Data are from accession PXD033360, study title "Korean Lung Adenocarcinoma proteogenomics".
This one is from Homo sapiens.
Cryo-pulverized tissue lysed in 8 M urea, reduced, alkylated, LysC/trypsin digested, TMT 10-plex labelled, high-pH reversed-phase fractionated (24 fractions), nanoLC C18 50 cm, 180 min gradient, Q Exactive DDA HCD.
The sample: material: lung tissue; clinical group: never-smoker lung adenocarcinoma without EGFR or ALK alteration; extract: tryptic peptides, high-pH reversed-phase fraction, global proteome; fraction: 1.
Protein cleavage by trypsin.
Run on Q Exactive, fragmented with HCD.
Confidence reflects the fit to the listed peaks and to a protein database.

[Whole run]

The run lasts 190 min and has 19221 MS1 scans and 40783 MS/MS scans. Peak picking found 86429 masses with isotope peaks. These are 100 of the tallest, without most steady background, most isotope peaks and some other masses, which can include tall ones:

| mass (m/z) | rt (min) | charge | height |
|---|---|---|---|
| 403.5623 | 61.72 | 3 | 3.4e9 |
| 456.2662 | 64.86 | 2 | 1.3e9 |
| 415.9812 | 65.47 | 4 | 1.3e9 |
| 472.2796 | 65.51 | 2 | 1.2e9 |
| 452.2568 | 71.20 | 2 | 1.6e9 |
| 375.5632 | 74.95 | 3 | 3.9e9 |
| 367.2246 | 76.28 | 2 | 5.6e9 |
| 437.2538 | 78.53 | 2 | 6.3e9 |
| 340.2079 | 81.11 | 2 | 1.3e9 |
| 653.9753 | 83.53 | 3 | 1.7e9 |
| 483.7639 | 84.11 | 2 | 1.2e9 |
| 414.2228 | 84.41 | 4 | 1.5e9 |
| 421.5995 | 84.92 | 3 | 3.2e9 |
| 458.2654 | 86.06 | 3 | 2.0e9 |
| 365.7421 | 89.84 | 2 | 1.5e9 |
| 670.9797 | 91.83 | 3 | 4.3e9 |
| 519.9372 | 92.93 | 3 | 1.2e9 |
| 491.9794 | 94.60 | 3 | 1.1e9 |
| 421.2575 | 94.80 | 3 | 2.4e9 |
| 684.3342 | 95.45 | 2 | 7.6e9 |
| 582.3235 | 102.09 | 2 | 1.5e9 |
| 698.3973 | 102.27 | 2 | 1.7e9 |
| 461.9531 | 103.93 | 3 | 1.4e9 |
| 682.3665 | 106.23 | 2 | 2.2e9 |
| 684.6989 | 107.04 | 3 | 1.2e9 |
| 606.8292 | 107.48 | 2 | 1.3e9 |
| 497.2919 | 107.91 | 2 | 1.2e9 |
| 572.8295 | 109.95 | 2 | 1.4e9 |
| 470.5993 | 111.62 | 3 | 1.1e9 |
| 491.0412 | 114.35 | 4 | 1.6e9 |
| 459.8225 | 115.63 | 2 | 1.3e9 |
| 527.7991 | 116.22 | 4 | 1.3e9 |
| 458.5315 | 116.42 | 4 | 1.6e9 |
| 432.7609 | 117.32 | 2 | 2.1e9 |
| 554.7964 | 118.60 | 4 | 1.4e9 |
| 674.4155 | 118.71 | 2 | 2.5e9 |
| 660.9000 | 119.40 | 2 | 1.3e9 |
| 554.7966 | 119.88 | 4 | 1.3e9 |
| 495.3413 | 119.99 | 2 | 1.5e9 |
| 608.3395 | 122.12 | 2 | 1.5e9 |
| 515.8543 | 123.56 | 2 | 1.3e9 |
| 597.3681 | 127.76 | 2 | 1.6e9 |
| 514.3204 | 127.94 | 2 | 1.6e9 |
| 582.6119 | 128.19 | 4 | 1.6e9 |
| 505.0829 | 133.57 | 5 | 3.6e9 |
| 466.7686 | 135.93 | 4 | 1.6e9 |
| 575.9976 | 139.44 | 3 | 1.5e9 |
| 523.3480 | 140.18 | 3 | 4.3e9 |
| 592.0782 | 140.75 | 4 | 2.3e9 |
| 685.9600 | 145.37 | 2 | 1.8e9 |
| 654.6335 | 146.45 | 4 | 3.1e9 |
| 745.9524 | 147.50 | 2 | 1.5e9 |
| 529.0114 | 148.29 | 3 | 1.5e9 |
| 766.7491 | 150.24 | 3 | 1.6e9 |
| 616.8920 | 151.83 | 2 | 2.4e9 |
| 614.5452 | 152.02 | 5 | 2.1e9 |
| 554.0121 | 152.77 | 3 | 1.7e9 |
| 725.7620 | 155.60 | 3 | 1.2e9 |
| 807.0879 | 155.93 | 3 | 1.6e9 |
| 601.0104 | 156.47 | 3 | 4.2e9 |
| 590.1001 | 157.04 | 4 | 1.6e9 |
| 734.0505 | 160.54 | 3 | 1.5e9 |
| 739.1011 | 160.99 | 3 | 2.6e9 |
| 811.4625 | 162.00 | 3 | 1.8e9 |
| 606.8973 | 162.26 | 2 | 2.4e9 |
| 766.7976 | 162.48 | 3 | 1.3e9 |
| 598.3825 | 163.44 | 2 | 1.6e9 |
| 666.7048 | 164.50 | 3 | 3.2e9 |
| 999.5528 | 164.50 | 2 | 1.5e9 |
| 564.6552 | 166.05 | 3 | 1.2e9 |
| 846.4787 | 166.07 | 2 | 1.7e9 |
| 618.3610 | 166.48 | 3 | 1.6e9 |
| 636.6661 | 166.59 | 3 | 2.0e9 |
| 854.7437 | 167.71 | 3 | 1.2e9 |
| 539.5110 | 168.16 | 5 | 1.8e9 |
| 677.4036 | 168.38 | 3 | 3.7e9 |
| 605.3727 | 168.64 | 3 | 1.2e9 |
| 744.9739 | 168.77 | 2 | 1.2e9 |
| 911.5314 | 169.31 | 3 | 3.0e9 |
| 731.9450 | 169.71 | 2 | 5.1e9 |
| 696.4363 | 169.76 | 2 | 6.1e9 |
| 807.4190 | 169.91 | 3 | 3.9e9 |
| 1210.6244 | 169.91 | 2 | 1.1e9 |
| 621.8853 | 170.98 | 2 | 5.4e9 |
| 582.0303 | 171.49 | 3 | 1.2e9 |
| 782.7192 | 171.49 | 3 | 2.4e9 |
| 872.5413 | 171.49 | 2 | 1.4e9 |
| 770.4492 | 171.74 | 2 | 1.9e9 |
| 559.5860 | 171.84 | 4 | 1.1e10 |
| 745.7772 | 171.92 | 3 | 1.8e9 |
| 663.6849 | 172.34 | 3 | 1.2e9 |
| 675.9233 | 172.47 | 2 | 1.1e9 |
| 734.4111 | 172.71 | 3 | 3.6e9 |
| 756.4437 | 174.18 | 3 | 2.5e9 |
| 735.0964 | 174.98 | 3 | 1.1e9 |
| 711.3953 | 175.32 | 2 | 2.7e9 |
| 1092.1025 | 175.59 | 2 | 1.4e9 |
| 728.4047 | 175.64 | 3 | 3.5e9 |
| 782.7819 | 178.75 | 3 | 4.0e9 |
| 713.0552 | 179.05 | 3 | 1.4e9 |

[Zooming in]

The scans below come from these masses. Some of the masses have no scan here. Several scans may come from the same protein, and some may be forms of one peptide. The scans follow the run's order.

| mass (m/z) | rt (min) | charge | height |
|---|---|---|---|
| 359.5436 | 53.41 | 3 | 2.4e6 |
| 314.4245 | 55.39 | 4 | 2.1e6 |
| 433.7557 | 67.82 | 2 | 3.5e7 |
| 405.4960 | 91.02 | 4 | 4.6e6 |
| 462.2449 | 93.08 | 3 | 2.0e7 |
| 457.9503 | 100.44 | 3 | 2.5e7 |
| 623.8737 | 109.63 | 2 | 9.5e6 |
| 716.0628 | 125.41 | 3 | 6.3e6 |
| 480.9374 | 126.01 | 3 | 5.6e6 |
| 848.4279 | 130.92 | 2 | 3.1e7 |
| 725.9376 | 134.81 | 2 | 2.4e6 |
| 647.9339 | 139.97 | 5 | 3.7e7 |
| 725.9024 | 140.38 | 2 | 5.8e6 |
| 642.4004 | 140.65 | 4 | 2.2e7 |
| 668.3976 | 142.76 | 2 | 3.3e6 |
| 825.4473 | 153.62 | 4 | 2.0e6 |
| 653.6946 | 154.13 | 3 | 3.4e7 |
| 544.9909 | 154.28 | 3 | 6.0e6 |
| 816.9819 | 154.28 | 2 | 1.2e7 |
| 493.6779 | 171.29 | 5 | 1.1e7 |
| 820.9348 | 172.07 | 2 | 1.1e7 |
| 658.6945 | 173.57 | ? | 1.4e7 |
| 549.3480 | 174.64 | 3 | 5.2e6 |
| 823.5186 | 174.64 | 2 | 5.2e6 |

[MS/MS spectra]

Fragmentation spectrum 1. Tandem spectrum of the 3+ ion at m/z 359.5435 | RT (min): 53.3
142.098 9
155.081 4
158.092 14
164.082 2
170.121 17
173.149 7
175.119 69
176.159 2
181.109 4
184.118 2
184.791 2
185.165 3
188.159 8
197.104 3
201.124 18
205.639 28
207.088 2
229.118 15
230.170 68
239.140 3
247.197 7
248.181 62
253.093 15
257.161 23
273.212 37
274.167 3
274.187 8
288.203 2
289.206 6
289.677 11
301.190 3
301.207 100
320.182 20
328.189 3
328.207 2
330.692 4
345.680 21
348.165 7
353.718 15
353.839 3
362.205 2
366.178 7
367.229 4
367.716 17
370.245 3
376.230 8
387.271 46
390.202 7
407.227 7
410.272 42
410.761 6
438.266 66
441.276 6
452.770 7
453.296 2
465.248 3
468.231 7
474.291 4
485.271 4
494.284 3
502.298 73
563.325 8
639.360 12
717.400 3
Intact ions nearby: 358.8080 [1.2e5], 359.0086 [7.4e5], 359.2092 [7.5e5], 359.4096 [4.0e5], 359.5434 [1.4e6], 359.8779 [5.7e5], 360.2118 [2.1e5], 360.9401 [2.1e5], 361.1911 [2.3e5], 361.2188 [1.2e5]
Peak assignments: {"158.092": "y1-NH3", "175.119": "y1", "201.124": "int. DI-CO", "229.118": "int. DI", "230.170": "whole tag", "253.093": "int. HD", "257.161": "y2-NH3", "273.212": "a1", "274.187": "y2", "301.207": "b1", "320.182": "y5²⁺", "328.189": "int. DIV", "345.680": "b4²⁺", "366.178": "int. HDI", "370.245": "y3-NH3", "387.271": "y3", "410.272": "a2", "438.266": "b2", "465.248": "int. HDIV", "485.271": "y4-NH3", "502.298": "y4", "639.360": "y5"}
Match: (tmt)-AHHDIVR - 99%
From: WD repeat-containing protein 41 (WDR41, Q9HAD4)

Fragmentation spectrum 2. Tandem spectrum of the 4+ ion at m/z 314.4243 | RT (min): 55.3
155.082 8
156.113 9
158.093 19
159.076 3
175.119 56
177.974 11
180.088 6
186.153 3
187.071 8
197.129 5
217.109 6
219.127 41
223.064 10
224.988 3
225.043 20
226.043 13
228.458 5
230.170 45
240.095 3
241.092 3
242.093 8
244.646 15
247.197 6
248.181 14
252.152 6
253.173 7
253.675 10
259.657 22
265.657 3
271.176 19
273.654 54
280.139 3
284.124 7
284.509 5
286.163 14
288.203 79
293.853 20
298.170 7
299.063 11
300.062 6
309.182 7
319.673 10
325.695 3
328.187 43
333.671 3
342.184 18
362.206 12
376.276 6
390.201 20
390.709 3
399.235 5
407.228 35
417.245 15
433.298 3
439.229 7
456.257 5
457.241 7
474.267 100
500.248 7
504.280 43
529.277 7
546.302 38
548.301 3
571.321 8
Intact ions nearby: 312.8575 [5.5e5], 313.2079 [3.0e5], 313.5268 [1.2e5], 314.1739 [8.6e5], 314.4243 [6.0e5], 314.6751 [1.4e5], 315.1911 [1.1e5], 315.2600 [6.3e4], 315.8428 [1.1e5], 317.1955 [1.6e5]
Peak assignments: {"155.082": "int. PG", "158.093": "y1-NH3", "159.076": "int. GE-CO", "175.119": "y1", "187.071": "int. GE", "228.458": "b3³⁺", "230.170": "whole tag", "271.176": "y2-NH3", "273.654": "b2²⁺", "284.124": "int. PGE", "286.163": "y5²⁺", "288.203": "y2", "333.671": "b3-NH3²⁺", "342.184": "b3²⁺", "362.206": "a1", "390.201": "b1", "390.709": "b4²⁺", "399.235": "y3-H2O", "417.245": "y3", "456.257": "y4-H2O", "457.241": "y4-NH3", "474.267": "y4", "529.277": "b2-NH3", "546.302": "b2", "571.321": "y5"}
Match: (tmt)-C(cam)RHPGELR isolated at M+1 - 99%
From: C4b-binding protein alpha chain (C4BPA, P04003)

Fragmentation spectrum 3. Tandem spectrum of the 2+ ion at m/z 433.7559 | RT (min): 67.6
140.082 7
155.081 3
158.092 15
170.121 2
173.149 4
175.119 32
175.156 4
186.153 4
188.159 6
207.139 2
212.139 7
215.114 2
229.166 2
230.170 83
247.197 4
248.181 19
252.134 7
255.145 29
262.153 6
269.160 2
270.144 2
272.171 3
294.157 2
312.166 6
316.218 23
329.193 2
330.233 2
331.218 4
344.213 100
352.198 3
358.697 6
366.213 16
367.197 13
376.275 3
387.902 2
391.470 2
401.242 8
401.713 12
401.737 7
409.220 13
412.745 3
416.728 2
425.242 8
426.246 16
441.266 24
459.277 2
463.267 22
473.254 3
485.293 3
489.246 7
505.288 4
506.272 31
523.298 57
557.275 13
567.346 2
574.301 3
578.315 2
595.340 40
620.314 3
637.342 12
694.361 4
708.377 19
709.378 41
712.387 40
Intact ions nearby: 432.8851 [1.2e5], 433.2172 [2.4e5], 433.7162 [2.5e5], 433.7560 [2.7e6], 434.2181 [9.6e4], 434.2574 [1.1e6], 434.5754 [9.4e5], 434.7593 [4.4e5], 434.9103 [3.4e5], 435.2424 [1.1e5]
Peak assignments: none
Match: no confident match

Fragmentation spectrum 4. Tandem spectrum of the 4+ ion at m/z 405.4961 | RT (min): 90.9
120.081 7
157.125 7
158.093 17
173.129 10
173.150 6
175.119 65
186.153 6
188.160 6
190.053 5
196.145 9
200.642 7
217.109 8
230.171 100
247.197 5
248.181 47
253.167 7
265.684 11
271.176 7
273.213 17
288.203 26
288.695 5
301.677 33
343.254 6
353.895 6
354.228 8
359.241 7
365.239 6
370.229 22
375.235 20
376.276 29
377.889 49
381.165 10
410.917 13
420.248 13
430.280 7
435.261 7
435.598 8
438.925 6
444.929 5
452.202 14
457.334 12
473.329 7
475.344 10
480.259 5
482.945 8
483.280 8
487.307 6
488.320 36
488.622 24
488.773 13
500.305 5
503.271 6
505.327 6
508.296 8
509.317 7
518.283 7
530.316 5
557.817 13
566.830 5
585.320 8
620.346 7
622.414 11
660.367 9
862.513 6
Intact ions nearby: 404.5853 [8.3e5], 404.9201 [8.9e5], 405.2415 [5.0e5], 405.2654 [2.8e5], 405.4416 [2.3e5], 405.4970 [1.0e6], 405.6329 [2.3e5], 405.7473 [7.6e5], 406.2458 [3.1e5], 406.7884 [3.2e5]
Peak assignments: {"158.093": "y1-NH3", "175.119": "y1", "230.171": "whole tag", "271.176": "y2-NH3", "288.203": "y2", "301.677": "b3²⁺", "375.235": "y3", "377.889": "b6³⁺", "488.320": "y4", "500.305": "b5-NH3²⁺", "509.317": "y7²⁺", "530.316": "int. DK(tmt)G", "557.817": "b6-NH3²⁺", "566.830": "y8²⁺", "585.320": "b3-NH3", "660.367": "y6"}
Match: (tmt)-RTDK(tmt)GDLSLR - 99%
From: Tumor-associated calcium signal transducer 2 (TACSTD2, P09758)

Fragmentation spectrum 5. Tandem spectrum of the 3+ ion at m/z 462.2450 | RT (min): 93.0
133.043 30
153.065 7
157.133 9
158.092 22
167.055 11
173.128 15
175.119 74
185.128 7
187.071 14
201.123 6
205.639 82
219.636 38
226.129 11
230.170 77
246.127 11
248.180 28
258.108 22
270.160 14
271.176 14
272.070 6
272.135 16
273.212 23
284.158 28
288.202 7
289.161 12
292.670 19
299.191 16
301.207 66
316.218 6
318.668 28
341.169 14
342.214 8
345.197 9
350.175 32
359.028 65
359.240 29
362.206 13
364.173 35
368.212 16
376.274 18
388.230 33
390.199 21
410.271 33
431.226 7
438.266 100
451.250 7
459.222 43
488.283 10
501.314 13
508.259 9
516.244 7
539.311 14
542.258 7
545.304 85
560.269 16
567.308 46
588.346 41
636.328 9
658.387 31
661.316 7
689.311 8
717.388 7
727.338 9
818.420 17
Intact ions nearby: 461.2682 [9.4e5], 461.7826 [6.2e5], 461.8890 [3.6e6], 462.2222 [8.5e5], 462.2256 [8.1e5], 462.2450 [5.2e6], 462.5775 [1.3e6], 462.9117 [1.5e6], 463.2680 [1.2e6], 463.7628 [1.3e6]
Peak assignments: {"133.043": "imm C(cam)", "157.133": "int. AL-CO", "158.092": "y1-NH3", "175.119": "y1", "185.128": "int. AL", "187.071": "int. GE", "219.636": "b2²⁺", "230.170": "whole tag", "258.108": "int. GEA", "271.176": "y2-NH3", "273.212": "a1", "284.158": "b3²⁺", "288.202": "y2", "301.207": "b1", "342.214": "y3-NH3", "359.240": "y3", "364.173": "b4²⁺", "410.271": "a2", "438.266": "b2", "488.283": "y4", "539.311": "a3", "545.304": "y5", "567.308": "b3", "658.387": "y6", "727.338": "b4", "818.420": "y7"}
Match: (tmt)-AHEC(cam)LGEALR - 99%
From: Rho GTPase-activating protein 45 (ARHGAP45, Q92619)

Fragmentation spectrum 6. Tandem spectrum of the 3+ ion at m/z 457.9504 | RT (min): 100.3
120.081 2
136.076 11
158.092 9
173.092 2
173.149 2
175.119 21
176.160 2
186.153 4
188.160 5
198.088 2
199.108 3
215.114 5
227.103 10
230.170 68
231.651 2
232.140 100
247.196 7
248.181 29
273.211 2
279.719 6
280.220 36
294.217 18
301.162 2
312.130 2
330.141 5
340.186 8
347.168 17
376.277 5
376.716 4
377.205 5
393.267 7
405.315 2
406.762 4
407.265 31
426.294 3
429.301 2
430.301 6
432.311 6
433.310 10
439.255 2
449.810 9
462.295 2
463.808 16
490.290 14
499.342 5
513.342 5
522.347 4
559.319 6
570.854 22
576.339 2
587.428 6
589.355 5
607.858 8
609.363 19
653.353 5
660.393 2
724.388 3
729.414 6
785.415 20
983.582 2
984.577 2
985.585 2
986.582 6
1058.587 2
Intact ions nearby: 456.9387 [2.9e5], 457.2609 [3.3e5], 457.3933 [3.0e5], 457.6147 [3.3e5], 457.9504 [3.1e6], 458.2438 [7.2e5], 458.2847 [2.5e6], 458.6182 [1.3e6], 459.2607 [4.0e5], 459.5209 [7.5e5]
Peak assignments: {"158.092": "y1-NH3", "175.119": "y1", "199.108": "int. PE-CO", "215.114": "y2-NH3", "227.103": "int. PE", "230.170": "whole tag", "232.140": "y2", "294.217": "b1²⁺", "330.141": "y3-NH3", "340.186": "int. PEL", "347.168": "y3", "407.265": "b3²⁺", "439.255": "int. PELV", "463.808": "b4²⁺", "513.342": "b5²⁺", "559.319": "y5", "570.854": "b6²⁺", "587.428": "b1", "785.415": "y7"}
Match: (tmt)-K(tmt)PELVN(deam)GR - 99%
From: C4b-binding protein alpha chain (C4BPA, P04003)

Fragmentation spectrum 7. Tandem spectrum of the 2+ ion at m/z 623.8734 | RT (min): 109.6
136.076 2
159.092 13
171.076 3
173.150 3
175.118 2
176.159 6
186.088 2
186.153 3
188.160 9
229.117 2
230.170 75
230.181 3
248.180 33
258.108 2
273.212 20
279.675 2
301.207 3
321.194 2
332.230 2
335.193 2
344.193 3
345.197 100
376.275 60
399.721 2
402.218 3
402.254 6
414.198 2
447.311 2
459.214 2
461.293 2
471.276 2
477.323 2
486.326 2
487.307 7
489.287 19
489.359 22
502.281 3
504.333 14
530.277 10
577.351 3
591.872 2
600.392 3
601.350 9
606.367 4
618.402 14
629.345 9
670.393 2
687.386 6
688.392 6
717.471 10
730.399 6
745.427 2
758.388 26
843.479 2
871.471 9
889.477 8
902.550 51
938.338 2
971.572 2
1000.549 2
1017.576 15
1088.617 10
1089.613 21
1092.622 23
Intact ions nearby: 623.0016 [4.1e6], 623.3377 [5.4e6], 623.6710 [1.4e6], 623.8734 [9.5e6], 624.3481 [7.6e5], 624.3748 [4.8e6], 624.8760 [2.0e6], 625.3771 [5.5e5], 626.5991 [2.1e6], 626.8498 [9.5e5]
Peak assignments: {"186.088": "int. GQ", "229.117": "int. VE", "230.170": "whole tag", "345.197": "b1", "376.275": "y1", "402.218": "b2", "414.198": "int. GQVE", "489.359": "y2", "502.281": "a3", "530.277": "b3", "600.392": "y3-H2O", "601.350": "a4", "618.402": "y3", "629.345": "b4", "717.471": "y4", "758.388": "b5", "843.479": "a6", "871.471": "b6", "902.550": "y6"}
Match: (tmt)-N(deam)GQVEIK(tmt) - 99%
From: C4b-binding protein alpha chain (C4BPA, P04003)

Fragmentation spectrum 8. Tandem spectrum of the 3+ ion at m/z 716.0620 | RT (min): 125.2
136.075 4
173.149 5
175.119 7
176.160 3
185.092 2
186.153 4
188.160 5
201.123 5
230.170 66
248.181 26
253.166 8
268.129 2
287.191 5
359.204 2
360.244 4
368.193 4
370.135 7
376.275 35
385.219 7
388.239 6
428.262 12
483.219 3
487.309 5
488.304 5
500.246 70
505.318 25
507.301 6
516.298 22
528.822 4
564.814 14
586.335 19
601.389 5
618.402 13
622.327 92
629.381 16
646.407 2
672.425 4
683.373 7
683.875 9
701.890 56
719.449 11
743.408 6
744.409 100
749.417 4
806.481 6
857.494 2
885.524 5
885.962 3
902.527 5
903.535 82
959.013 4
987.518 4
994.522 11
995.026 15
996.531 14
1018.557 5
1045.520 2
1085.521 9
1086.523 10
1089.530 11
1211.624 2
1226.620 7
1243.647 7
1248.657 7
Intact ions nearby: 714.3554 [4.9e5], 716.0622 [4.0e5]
Peak assignments: {"185.092": "int. PS", "230.170": "whole tag", "253.166": "y2²⁺", "287.191": "b1", "360.244": "a2", "376.275": "y1", "385.219": "int. DLR", "388.239": "b2", "487.309": "y2-H2O", "488.304": "a3", "500.246": "int. DLRD", "505.318": "y2", "507.301": "b7²⁺", "516.298": "b3", "564.814": "b8²⁺", "601.389": "a4", "618.402": "y3", "622.327": "b9²⁺", "629.381": "b4", "701.890": "y10²⁺", "719.449": "y4", "744.409": "b5", "806.481": "y5", "857.494": "b6", "885.524": "y6-H2O", "885.962": "b14²⁺", "903.535": "y6", "1018.557": "y7", "1226.620": "b9-NH3", "1243.647": "b9"}
Match: (tmt)-GTQIDLRDDPSTIEK(tmt) - 99%
From: Cell division control protein 42 homolog (CDC42, P60953)

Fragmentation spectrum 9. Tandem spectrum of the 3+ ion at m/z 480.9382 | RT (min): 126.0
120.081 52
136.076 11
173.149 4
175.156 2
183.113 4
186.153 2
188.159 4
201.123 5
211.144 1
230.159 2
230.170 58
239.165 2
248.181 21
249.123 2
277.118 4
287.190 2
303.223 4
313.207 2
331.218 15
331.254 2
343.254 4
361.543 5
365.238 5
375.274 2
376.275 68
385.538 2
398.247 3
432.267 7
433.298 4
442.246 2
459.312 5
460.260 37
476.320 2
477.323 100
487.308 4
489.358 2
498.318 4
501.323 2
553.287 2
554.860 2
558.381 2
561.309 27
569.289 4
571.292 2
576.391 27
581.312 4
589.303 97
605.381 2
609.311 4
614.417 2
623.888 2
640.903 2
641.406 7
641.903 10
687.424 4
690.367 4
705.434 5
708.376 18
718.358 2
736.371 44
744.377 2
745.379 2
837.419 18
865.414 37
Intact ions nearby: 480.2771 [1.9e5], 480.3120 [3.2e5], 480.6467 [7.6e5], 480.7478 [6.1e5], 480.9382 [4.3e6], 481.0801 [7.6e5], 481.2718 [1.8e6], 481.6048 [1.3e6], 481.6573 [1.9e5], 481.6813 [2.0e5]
Peak assignments: {"120.081": "imm F", "183.113": "int. VT-H2O", "201.123": "int. VT", "230.159": "y2-H2O²⁺", "230.170": "whole tag", "239.165": "y2²⁺", "249.123": "int. EF-CO", "277.118": "int. EF", "303.223": "a1", "331.218": "b1", "376.275": "y1", "432.267": "a2", "442.246": "b2-H2O", "459.312": "y2-H2O", "460.260": "b2", "477.323": "y2", "558.381": "y3-H2O", "561.309": "a3", "571.292": "b3-H2O", "576.391": "y3", "589.303": "b3", "687.424": "y4-H2O", "705.434": "y4", "708.376": "a4", "718.358": "b4-H2O", "736.371": "b4", "837.419": "a5", "865.414": "b5"}
Match: (tmt)-TEEFEVTK(tmt) - 99%
From: Myeloid-derived growth factor (MYDGF, Q969H8)

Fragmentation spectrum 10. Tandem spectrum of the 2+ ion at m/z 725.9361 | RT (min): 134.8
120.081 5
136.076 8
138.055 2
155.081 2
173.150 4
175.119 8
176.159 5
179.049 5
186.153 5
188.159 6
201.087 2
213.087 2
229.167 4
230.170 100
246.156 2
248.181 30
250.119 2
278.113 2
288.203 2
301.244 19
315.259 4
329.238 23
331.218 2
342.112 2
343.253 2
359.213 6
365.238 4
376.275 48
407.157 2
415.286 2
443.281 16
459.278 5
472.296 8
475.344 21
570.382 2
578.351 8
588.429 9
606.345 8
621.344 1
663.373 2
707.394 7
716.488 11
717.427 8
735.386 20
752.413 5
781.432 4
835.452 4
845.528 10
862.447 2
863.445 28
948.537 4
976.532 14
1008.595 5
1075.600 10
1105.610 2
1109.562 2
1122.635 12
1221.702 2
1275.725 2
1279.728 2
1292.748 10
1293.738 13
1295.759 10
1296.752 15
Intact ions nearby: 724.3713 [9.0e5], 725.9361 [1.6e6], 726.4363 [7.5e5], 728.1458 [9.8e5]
Peak assignments: {"136.076": "imm Y", "230.170": "whole tag", "250.119": "int. NY-CO", "278.113": "int. NY", "301.244": "a1", "329.238": "b1", "376.275": "y1", "407.157": "int. NYE", "415.286": "a2", "443.281": "b2", "475.344": "y2", "578.351": "a3", "588.429": "y3", "606.345": "b3", "707.394": "a4", "716.488": "y4", "717.427": "p-NH3²⁺", "735.386": "b4", "835.452": "a5", "845.528": "y5", "863.445": "b5", "948.537": "a6", "976.532": "b6", "1008.595": "y6", "1075.600": "b7", "1105.610": "y7-NH3", "1122.635": "y7"}
Match: (tmt)-VNYEQIVK(tmt) - 99%
From: Max-like protein X (MLX, Q9UH92)

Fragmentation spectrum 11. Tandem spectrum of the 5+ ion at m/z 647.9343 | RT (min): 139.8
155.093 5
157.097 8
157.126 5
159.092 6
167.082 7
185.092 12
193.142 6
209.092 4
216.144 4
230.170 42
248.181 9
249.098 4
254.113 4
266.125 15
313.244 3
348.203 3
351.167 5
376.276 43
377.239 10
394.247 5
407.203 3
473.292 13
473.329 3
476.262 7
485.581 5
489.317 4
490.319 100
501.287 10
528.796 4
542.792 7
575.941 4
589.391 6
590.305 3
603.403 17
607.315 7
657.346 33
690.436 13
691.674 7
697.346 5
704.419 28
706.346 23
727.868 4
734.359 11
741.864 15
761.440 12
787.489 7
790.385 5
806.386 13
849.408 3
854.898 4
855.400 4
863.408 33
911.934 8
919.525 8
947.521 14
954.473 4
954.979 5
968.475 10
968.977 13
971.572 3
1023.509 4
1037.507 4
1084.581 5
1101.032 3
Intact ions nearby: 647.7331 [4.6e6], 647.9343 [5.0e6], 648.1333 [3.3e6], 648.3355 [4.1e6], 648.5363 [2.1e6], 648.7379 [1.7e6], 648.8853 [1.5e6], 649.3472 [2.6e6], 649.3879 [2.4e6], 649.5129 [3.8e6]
Peak assignments: {"157.097": "int. PS-CO", "159.092": "imm W", "167.082": "int. PS-H2O", "185.092": "int. PS", "230.170": "whole tag", "266.125": "int. HQ", "348.203": "int. PLH", "376.276": "y1", "377.239": "b1", "394.247": "y5²⁺", "473.292": "y2-NH3", "476.262": "int. PLHQ", "490.319": "b2", "542.792": "b7²⁺", "589.391": "b3", "603.403": "y3", "607.315": "b8²⁺", "690.436": "y4", "704.419": "b4", "761.440": "b5", "787.489": "y5", "849.408": "b20³⁺", "919.525": "a6", "947.521": "b6", "971.572": "y7", "1084.581": "b7"}
Match: (tmt)-FIVDGWHEM(ox)DAENPLHQPSPSLNK(tmt) - 90%
From: Hydroxyacyl-coenzyme A dehydrogenase, mitochondrial (HADH, Q16836)

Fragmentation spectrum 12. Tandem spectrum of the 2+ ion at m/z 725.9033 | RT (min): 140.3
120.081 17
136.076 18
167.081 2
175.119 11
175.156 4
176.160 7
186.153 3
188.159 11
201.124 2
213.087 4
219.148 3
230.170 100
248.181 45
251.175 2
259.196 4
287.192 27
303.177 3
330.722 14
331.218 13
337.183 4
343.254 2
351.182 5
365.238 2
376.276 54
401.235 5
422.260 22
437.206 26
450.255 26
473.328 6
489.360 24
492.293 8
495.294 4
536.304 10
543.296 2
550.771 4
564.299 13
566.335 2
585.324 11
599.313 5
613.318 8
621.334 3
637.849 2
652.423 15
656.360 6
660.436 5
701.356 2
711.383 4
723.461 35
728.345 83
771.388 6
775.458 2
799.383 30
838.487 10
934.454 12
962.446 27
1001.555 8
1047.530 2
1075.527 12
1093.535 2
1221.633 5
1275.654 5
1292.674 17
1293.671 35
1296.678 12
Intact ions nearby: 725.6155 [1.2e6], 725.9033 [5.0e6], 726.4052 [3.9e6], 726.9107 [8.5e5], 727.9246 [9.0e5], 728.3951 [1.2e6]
Peak assignments: {"136.076": "imm Y", "230.170": "whole tag", "259.196": "a1", "287.192": "b1", "376.276": "y1", "422.260": "a2", "450.255": "b2", "489.360": "y2", "585.324": "a3", "613.318": "b3", "652.423": "y3", "723.461": "y4", "728.345": "b4", "771.388": "a5", "799.383": "b5", "838.487": "y5", "934.454": "a6", "962.446": "b6", "1001.555": "y6", "1047.530": "a7", "1075.527": "b7"}
Match: (tmt)-GYYDAYLK(tmt) - 99%
From: 5-formyltetrahydrofolate cyclo-ligase (MTHFS, P49914)

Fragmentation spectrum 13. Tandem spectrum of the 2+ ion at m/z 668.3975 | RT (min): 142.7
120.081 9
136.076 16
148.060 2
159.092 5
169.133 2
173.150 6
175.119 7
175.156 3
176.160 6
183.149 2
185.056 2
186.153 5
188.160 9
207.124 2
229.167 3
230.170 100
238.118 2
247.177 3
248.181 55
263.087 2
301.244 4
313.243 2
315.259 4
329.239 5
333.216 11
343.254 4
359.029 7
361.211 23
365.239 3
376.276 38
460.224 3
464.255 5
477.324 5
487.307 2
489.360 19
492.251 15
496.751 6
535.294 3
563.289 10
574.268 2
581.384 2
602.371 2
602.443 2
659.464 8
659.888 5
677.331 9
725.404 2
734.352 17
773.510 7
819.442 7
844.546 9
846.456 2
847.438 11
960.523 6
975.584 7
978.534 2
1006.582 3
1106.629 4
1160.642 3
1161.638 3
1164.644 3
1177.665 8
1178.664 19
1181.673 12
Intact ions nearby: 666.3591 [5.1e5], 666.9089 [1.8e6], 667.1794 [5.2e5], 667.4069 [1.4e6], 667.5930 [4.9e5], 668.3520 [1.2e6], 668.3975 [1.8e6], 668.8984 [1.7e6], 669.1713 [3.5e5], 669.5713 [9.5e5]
Peak assignments: {"230.170": "whole tag", "333.216": "a1", "361.211": "b1", "376.276": "y1", "464.255": "a2", "489.360": "y2", "492.251": "b2", "535.294": "a3", "563.289": "b3", "602.443": "y3", "659.464": "y4", "659.888": "p-NH3²⁺", "677.331": "b4", "734.352": "b5", "773.510": "y5", "819.442": "a6", "844.546": "y6", "847.438": "b6", "960.523": "b7", "975.584": "y7"}
Match: (tmt)-MMANGILK(tmt) - 99%
From: Adenosylhomocysteinase (AHCY, P23526)

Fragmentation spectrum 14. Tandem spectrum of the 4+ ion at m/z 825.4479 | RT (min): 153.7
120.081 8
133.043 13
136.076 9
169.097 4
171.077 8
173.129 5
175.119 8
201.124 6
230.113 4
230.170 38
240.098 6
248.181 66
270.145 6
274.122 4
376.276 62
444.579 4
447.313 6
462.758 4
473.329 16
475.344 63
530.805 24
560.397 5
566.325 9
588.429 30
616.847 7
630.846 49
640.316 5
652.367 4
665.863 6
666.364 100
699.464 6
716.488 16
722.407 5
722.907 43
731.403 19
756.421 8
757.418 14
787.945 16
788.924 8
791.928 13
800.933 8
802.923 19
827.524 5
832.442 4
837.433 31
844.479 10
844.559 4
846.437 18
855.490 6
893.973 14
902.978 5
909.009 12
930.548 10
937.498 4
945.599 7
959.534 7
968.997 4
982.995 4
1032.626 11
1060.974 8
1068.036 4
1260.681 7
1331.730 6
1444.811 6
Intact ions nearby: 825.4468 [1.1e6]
Peak assignments: {"133.043": "imm C(cam)", "173.129": "int. SL-CO", "201.124": "int. SL", "230.113": "int. TQ", "230.170": "whole tag", "274.122": "int. IC(cam)", "376.276": "y1", "475.344": "y2", "530.805": "b5²⁺", "566.325": "b6²⁺", "588.429": "y3", "630.846": "b7²⁺", "666.364": "b8²⁺", "699.464": "y4-NH3", "716.488": "y4", "722.907": "b9²⁺", "802.923": "b10²⁺", "827.524": "y5-NH3", "837.433": "b11-H2O²⁺", "846.437": "b11²⁺", "893.973": "b12-H2O²⁺", "902.978": "b12²⁺", "945.599": "y6", "982.995": "b13²⁺", "1032.626": "y7", "1068.036": "b15-H2O²⁺", "1260.681": "b7", "1331.730": "b8", "1444.811": "b9"}
Match: (tmt)-K(tmt)TQEDAEAIC(cam)SLC(cam)TSLSTQQIVK(tmt) isolated at M+1 - 99%
From: Unconventional myosin-Vb (MYO5B, Q9ULV0)

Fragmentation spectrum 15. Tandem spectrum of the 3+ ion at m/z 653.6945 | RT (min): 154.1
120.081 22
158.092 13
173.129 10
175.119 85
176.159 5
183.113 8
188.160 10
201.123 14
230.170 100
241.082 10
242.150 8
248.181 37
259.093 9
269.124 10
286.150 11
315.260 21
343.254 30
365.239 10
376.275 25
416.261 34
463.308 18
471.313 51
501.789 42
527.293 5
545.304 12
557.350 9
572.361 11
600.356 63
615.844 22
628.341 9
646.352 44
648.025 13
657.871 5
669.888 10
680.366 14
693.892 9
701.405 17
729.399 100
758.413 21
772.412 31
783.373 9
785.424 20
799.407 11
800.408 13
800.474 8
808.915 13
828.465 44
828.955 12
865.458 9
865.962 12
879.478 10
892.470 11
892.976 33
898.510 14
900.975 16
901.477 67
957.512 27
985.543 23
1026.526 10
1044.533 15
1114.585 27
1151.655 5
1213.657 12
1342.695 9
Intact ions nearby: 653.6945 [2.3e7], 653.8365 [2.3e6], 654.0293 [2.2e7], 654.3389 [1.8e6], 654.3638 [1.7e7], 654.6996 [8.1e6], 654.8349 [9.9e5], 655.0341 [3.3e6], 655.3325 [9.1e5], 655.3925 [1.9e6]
Peak assignments: {"158.092": "y1-NH3", "173.129": "int. SL-CO", "175.119": "y1", "183.113": "int. SL-H2O", "201.123": "int. SL", "230.170": "whole tag", "241.082": "int. EE-H2O", "242.150": "int. LQ", "259.093": "int. EE", "286.150": "y2-NH3", "315.260": "a1", "343.254": "b1", "416.261": "y3", "471.313": "b2", "501.789": "y8²⁺", "527.293": "y4-H2O", "545.304": "y4", "572.361": "a3", "600.356": "b3", "615.844": "y10²⁺", "628.341": "y5-H2O", "646.352": "y5", "648.025": "p-NH3³⁺", "680.366": "y11²⁺", "701.405": "a4", "729.399": "b4", "772.412": "b11²⁺", "785.424": "y6-NH3", "800.408": "y13-NH3²⁺", "800.474": "a5", "808.915": "y13²⁺", "828.465": "b5", "828.955": "b12²⁺", "892.976": "b13²⁺", "898.510": "y7-NH3", "957.512": "b6", "985.543": "y8-NH3", "1026.526": "b7-H2O", "1044.533": "b7", "1114.585": "y9-NH3", "1213.657": "y10-NH3", "1342.695": "y11-NH3"}
Match: (tmt)-LQEEVESLRTELQR - 99%
From: Unconventional myosin-Vb (MYO5B, Q9ULV0)

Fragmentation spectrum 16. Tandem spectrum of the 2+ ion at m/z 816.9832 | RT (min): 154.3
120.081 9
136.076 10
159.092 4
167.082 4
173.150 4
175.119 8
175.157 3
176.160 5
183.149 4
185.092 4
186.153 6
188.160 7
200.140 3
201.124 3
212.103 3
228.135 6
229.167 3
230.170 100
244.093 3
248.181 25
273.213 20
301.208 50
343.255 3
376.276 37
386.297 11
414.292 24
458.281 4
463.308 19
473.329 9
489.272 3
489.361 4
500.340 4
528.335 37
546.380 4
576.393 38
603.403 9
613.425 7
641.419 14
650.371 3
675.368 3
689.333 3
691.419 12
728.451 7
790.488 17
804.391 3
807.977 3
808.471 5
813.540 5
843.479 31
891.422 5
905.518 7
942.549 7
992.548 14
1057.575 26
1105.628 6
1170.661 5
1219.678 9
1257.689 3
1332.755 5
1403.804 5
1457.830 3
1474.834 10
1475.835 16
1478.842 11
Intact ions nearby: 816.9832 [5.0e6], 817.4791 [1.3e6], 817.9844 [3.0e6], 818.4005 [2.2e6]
Peak assignments: {"200.140": "int. IN-CO", "201.124": "int. LS", "228.135": "int. IN", "230.170": "whole tag", "273.213": "a1", "301.208": "b1", "376.276": "y1", "386.297": "a2", "414.292": "b2", "463.308": "y2", "500.340": "a3", "528.335": "b3", "576.393": "y3", "613.425": "a4", "641.419": "b4", "691.419": "y4", "728.451": "b5", "790.488": "y5", "807.977": "p-H2O²⁺", "808.471": "p-NH3²⁺", "843.479": "b6", "905.518": "y6", "942.549": "b7", "992.548": "y7", "1057.575": "b8", "1105.628": "y8", "1170.661": "b9", "1219.678": "y9", "1257.689": "b10", "1332.755": "y10"}
Match: (tmt)-AINLSDVDLSK(tmt) - 99%
From: Tumor necrosis factor receptor superfamily member 6 (FAS, P25445)

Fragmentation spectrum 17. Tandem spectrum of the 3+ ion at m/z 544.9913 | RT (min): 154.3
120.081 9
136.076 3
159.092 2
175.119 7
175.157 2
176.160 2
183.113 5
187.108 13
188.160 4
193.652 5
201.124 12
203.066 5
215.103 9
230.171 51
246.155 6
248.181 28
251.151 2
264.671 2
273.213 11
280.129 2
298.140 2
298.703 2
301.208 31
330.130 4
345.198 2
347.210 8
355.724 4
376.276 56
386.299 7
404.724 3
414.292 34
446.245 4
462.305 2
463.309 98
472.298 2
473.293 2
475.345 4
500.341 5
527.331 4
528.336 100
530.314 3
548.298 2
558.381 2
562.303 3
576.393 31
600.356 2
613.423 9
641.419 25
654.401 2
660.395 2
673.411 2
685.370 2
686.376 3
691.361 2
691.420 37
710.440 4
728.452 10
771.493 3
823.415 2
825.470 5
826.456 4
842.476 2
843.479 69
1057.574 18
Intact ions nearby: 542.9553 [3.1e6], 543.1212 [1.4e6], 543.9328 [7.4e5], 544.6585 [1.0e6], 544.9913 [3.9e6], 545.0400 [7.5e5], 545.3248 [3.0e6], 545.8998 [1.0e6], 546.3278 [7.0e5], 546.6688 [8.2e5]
The same neutral mass as scan 16, at another charge and at about the same time. Recurring here: scan 16's b4, b5, b6, b8, y1, y2, y3 and y4.
Peak assignments: {"183.113": "int. LS-H2O", "187.108": "int. DV-CO", "201.124": "int. LS", "203.066": "int. SD", "215.103": "int. DV", "230.171": "whole tag", "273.213": "a1", "301.208": "b1", "330.130": "int. DVD", "376.276": "y1", "386.299": "a2", "414.292": "b2", "463.309": "y2", "500.341": "a3", "528.336": "b3", "558.381": "y3-H2O", "576.393": "y3", "613.423": "a4", "641.419": "b4", "673.411": "y4-H2O", "691.420": "y4", "710.440": "b5-H2O", "728.452": "b5", "825.470": "b6-H2O", "826.456": "b6-NH3", "843.479": "b6", "1057.574": "b8"}
Match: (tmt)-AINLSDVDLSK(tmt) - 99%
From: Tumor necrosis factor receptor superfamily member 6 (FAS, P25445)

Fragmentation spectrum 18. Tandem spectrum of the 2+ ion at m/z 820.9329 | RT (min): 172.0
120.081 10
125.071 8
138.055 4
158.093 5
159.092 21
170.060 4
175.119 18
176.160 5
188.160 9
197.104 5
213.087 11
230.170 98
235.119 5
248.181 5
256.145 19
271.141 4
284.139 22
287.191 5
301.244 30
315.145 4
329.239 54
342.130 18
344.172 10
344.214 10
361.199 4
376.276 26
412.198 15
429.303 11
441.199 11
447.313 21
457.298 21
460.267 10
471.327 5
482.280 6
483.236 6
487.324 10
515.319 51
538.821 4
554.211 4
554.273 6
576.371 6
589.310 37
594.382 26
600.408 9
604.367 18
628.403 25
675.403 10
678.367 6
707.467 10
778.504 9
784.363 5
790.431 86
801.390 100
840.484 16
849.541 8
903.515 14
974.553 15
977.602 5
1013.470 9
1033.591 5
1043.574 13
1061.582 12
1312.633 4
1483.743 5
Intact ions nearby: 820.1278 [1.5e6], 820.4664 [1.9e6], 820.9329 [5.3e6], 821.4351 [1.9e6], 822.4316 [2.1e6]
Peak assignments: {"158.093": "y1-NH3", "159.092": "imm W", "175.119": "y1", "230.170": "whole tag", "301.244": "a1", "329.239": "b1", "342.130": "int. PDE", "344.172": "y2-NH3", "361.199": "y2", "441.199": "int. PDEV", "460.267": "y3", "487.324": "a2", "515.319": "b2", "554.211": "int. PDPDE", "589.310": "y4", "600.408": "a3", "628.403": "b3", "784.363": "y6-NH3", "801.390": "y6", "840.484": "b5", "1013.470": "y8", "1312.633": "y10"}
Match: (tmt)-VWIPDPDEVWR - 99%
From: Unconventional myosin-Vb (MYO5B, Q9ULV0)
Probable co-eluting peptide: (tmt)-GGLFADIASHPWQAAIFAK(tmt) (3+, m/z 820.13): b2 344.214, y1 376.276, y2 447.313, b3 457.298, y3 594.382, b4 604.367, b5 675.403, y4 707.467, y5 778.504, b6 790.431, y6 849.541, b7 903.515, b8 974.553, y7 977.602, b9 1061.582

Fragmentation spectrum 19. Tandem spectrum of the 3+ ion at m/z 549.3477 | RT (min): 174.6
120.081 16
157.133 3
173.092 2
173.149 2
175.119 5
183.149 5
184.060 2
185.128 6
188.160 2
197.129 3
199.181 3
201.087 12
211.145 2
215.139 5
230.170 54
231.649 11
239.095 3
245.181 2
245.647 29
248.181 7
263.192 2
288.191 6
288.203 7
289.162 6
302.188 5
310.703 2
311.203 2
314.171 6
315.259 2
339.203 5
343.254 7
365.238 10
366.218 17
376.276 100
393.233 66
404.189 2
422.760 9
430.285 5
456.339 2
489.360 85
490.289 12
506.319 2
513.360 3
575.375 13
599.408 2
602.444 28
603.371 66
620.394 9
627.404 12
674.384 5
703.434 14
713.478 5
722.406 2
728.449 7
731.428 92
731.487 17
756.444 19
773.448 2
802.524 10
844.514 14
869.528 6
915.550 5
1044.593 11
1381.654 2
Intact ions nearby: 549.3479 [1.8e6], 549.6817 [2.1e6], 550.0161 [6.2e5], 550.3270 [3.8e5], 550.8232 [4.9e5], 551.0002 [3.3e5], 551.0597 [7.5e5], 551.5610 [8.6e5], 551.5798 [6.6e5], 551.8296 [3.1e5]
Peak assignments: {"157.133": "int. LA-CO", "173.092": "int. AE-CO", "183.149": "int. PL-CO", "185.128": "int. LA", "201.087": "int. AE", "211.145": "int. PL", "230.170": "whole tag", "245.181": "y2²⁺", "314.171": "int. LAE", "339.203": "int. PLQ", "365.238": "a1", "376.276": "y1", "393.233": "b1", "489.360": "y2", "490.289": "b2", "575.375": "a3", "602.444": "y3", "603.371": "b3", "627.404": "y9²⁺", "703.434": "a4", "713.478": "y4-H2O", "731.428": "b4", "731.487": "y4", "802.524": "y5", "844.514": "b5", "915.550": "b6", "1044.593": "b7"}
Match: (tmt)-YPLQLAELLK(tmt) - 99%
From: Spermatogenesis-associated protein 13 (SPATA13, Q96N96) (or a close relative)

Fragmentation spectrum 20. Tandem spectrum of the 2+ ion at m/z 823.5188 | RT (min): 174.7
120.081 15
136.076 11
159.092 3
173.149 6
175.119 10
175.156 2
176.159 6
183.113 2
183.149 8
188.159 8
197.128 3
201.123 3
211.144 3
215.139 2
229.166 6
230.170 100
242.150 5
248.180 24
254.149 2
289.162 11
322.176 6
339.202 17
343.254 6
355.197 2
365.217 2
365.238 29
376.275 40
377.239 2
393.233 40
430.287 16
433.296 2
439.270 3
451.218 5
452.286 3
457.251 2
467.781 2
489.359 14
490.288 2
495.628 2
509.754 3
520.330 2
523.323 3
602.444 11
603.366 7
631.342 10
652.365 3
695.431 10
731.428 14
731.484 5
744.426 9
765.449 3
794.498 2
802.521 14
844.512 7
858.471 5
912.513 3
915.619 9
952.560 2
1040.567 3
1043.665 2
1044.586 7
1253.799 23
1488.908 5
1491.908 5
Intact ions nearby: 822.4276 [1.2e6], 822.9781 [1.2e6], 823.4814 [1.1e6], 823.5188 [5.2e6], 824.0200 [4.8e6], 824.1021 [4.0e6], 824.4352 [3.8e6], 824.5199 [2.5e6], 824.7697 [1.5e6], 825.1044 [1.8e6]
Same neutral mass as scan 19, in a different charge state and at about the same time. The peaks in common include scan 19's b4, b5, b7, y1, y2, y3, y4 and y5.
Peak assignments: {"136.076": "imm Y", "230.170": "whole tag", "339.202": "int. PLQ", "365.238": "a1", "376.275": "y1", "393.233": "b1", "452.286": "int. PLQL", "489.359": "y2", "490.288": "b2", "523.323": "int. PLQLA", "602.444": "y3", "603.366": "b3", "652.365": "int. PLQLAE", "731.428": "b4", "731.484": "y4", "802.521": "y5", "844.512": "b5", "1043.665": "y7", "1044.586": "b7", "1253.799": "y9"}
Match: (tmt)-YPLQLAELLK(tmt) - 99%
From: Spermatogenesis-associated protein 13 (SPATA13, Q96N96) (or a close relative)
Probable co-eluting peptide: (tmt)-AC(cam)GLLNC(cam)EAVLQLLTC(cam)HLR (3+, m/z 824.10): y1 175.119, b4 631.342, b5 744.426, b6 858.471, y7 912.513, y8 1040.567

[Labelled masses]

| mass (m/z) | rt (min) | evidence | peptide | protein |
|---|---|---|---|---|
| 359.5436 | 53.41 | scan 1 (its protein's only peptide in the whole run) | (tmt)-AHHDIVR | WDR41 (rests on one peptide) |
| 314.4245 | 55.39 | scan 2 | (tmt)-C(cam)RHPGELR isolated at M+1 | C4BPA |
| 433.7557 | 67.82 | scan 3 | unknown | - |
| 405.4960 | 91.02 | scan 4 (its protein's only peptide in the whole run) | (tmt)-RTDK(tmt)GDLSLR | TACSTD2 (rests on one peptide) |
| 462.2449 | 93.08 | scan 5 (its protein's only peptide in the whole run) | (tmt)-AHEC(cam)LGEALR | ARHGAP45 (rests on one peptide) |
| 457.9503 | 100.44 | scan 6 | (tmt)-K(tmt)PELVN(deam)GR | C4BPA |
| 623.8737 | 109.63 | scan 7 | (tmt)-N(deam)GQVEIK(tmt) | C4BPA |
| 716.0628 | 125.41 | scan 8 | (tmt)-GTQIDLRDDPSTIEK(tmt) | CDC42 |
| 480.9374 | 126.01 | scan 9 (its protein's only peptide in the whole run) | (tmt)-TEEFEVTK(tmt) | MYDGF (rests on one peptide) |
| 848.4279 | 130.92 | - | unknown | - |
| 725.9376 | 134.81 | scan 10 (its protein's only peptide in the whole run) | (tmt)-VNYEQIVK(tmt) | MLX (rests on one peptide) |
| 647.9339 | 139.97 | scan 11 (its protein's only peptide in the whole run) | (tmt)-FIVDGWHEM(ox)DAENPLHQPSPSLNK(tmt) | HADH (rests on one peptide) |
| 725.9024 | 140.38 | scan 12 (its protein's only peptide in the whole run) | (tmt)-GYYDAYLK(tmt) | MTHFS (rests on one peptide) |
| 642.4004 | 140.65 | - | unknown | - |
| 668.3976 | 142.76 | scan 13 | (tmt)-MMANGILK(tmt) | AHCY |
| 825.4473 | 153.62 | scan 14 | (tmt)-K(tmt)TQEDAEAIC(cam)SLC(cam)TSLSTQQIVK(tmt) isolated at M+1 | MYO5B |
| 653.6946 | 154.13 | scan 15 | (tmt)-LQEEVESLRTELQR | MYO5B |
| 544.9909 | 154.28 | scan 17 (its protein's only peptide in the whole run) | (tmt)-AINLSDVDLSK(tmt) | FAS (rests on one peptide) |
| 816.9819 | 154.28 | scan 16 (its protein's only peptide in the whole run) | (tmt)-AINLSDVDLSK(tmt) | FAS (rests on one peptide) |
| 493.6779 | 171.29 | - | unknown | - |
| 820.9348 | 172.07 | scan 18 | (tmt)-VWIPDPDEVWR | MYO5B |
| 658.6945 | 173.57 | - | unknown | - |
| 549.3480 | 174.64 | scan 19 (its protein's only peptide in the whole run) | (tmt)-YPLQLAELLK(tmt) | SPATA13 (or a close relative) (rests on one peptide) |
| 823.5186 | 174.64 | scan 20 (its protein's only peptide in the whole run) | (tmt)-YPLQLAELLK(tmt) | SPATA13 (or a close relative) (rests on one peptide) |

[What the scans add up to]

- Scans 2, 6 and 7: 3 peptides of C4b-binding protein alpha chain (C4BPA, P04003). These scans cover residues 113-127 and 486-493 of its 597 residues.
- Scans 14, 15 and 18: 3 peptides of Unconventional myosin-Vb (MYO5B, Q9ULV0). These scans cover residues 13-23, 981-994 and 1752-1774 of its 1848 residues.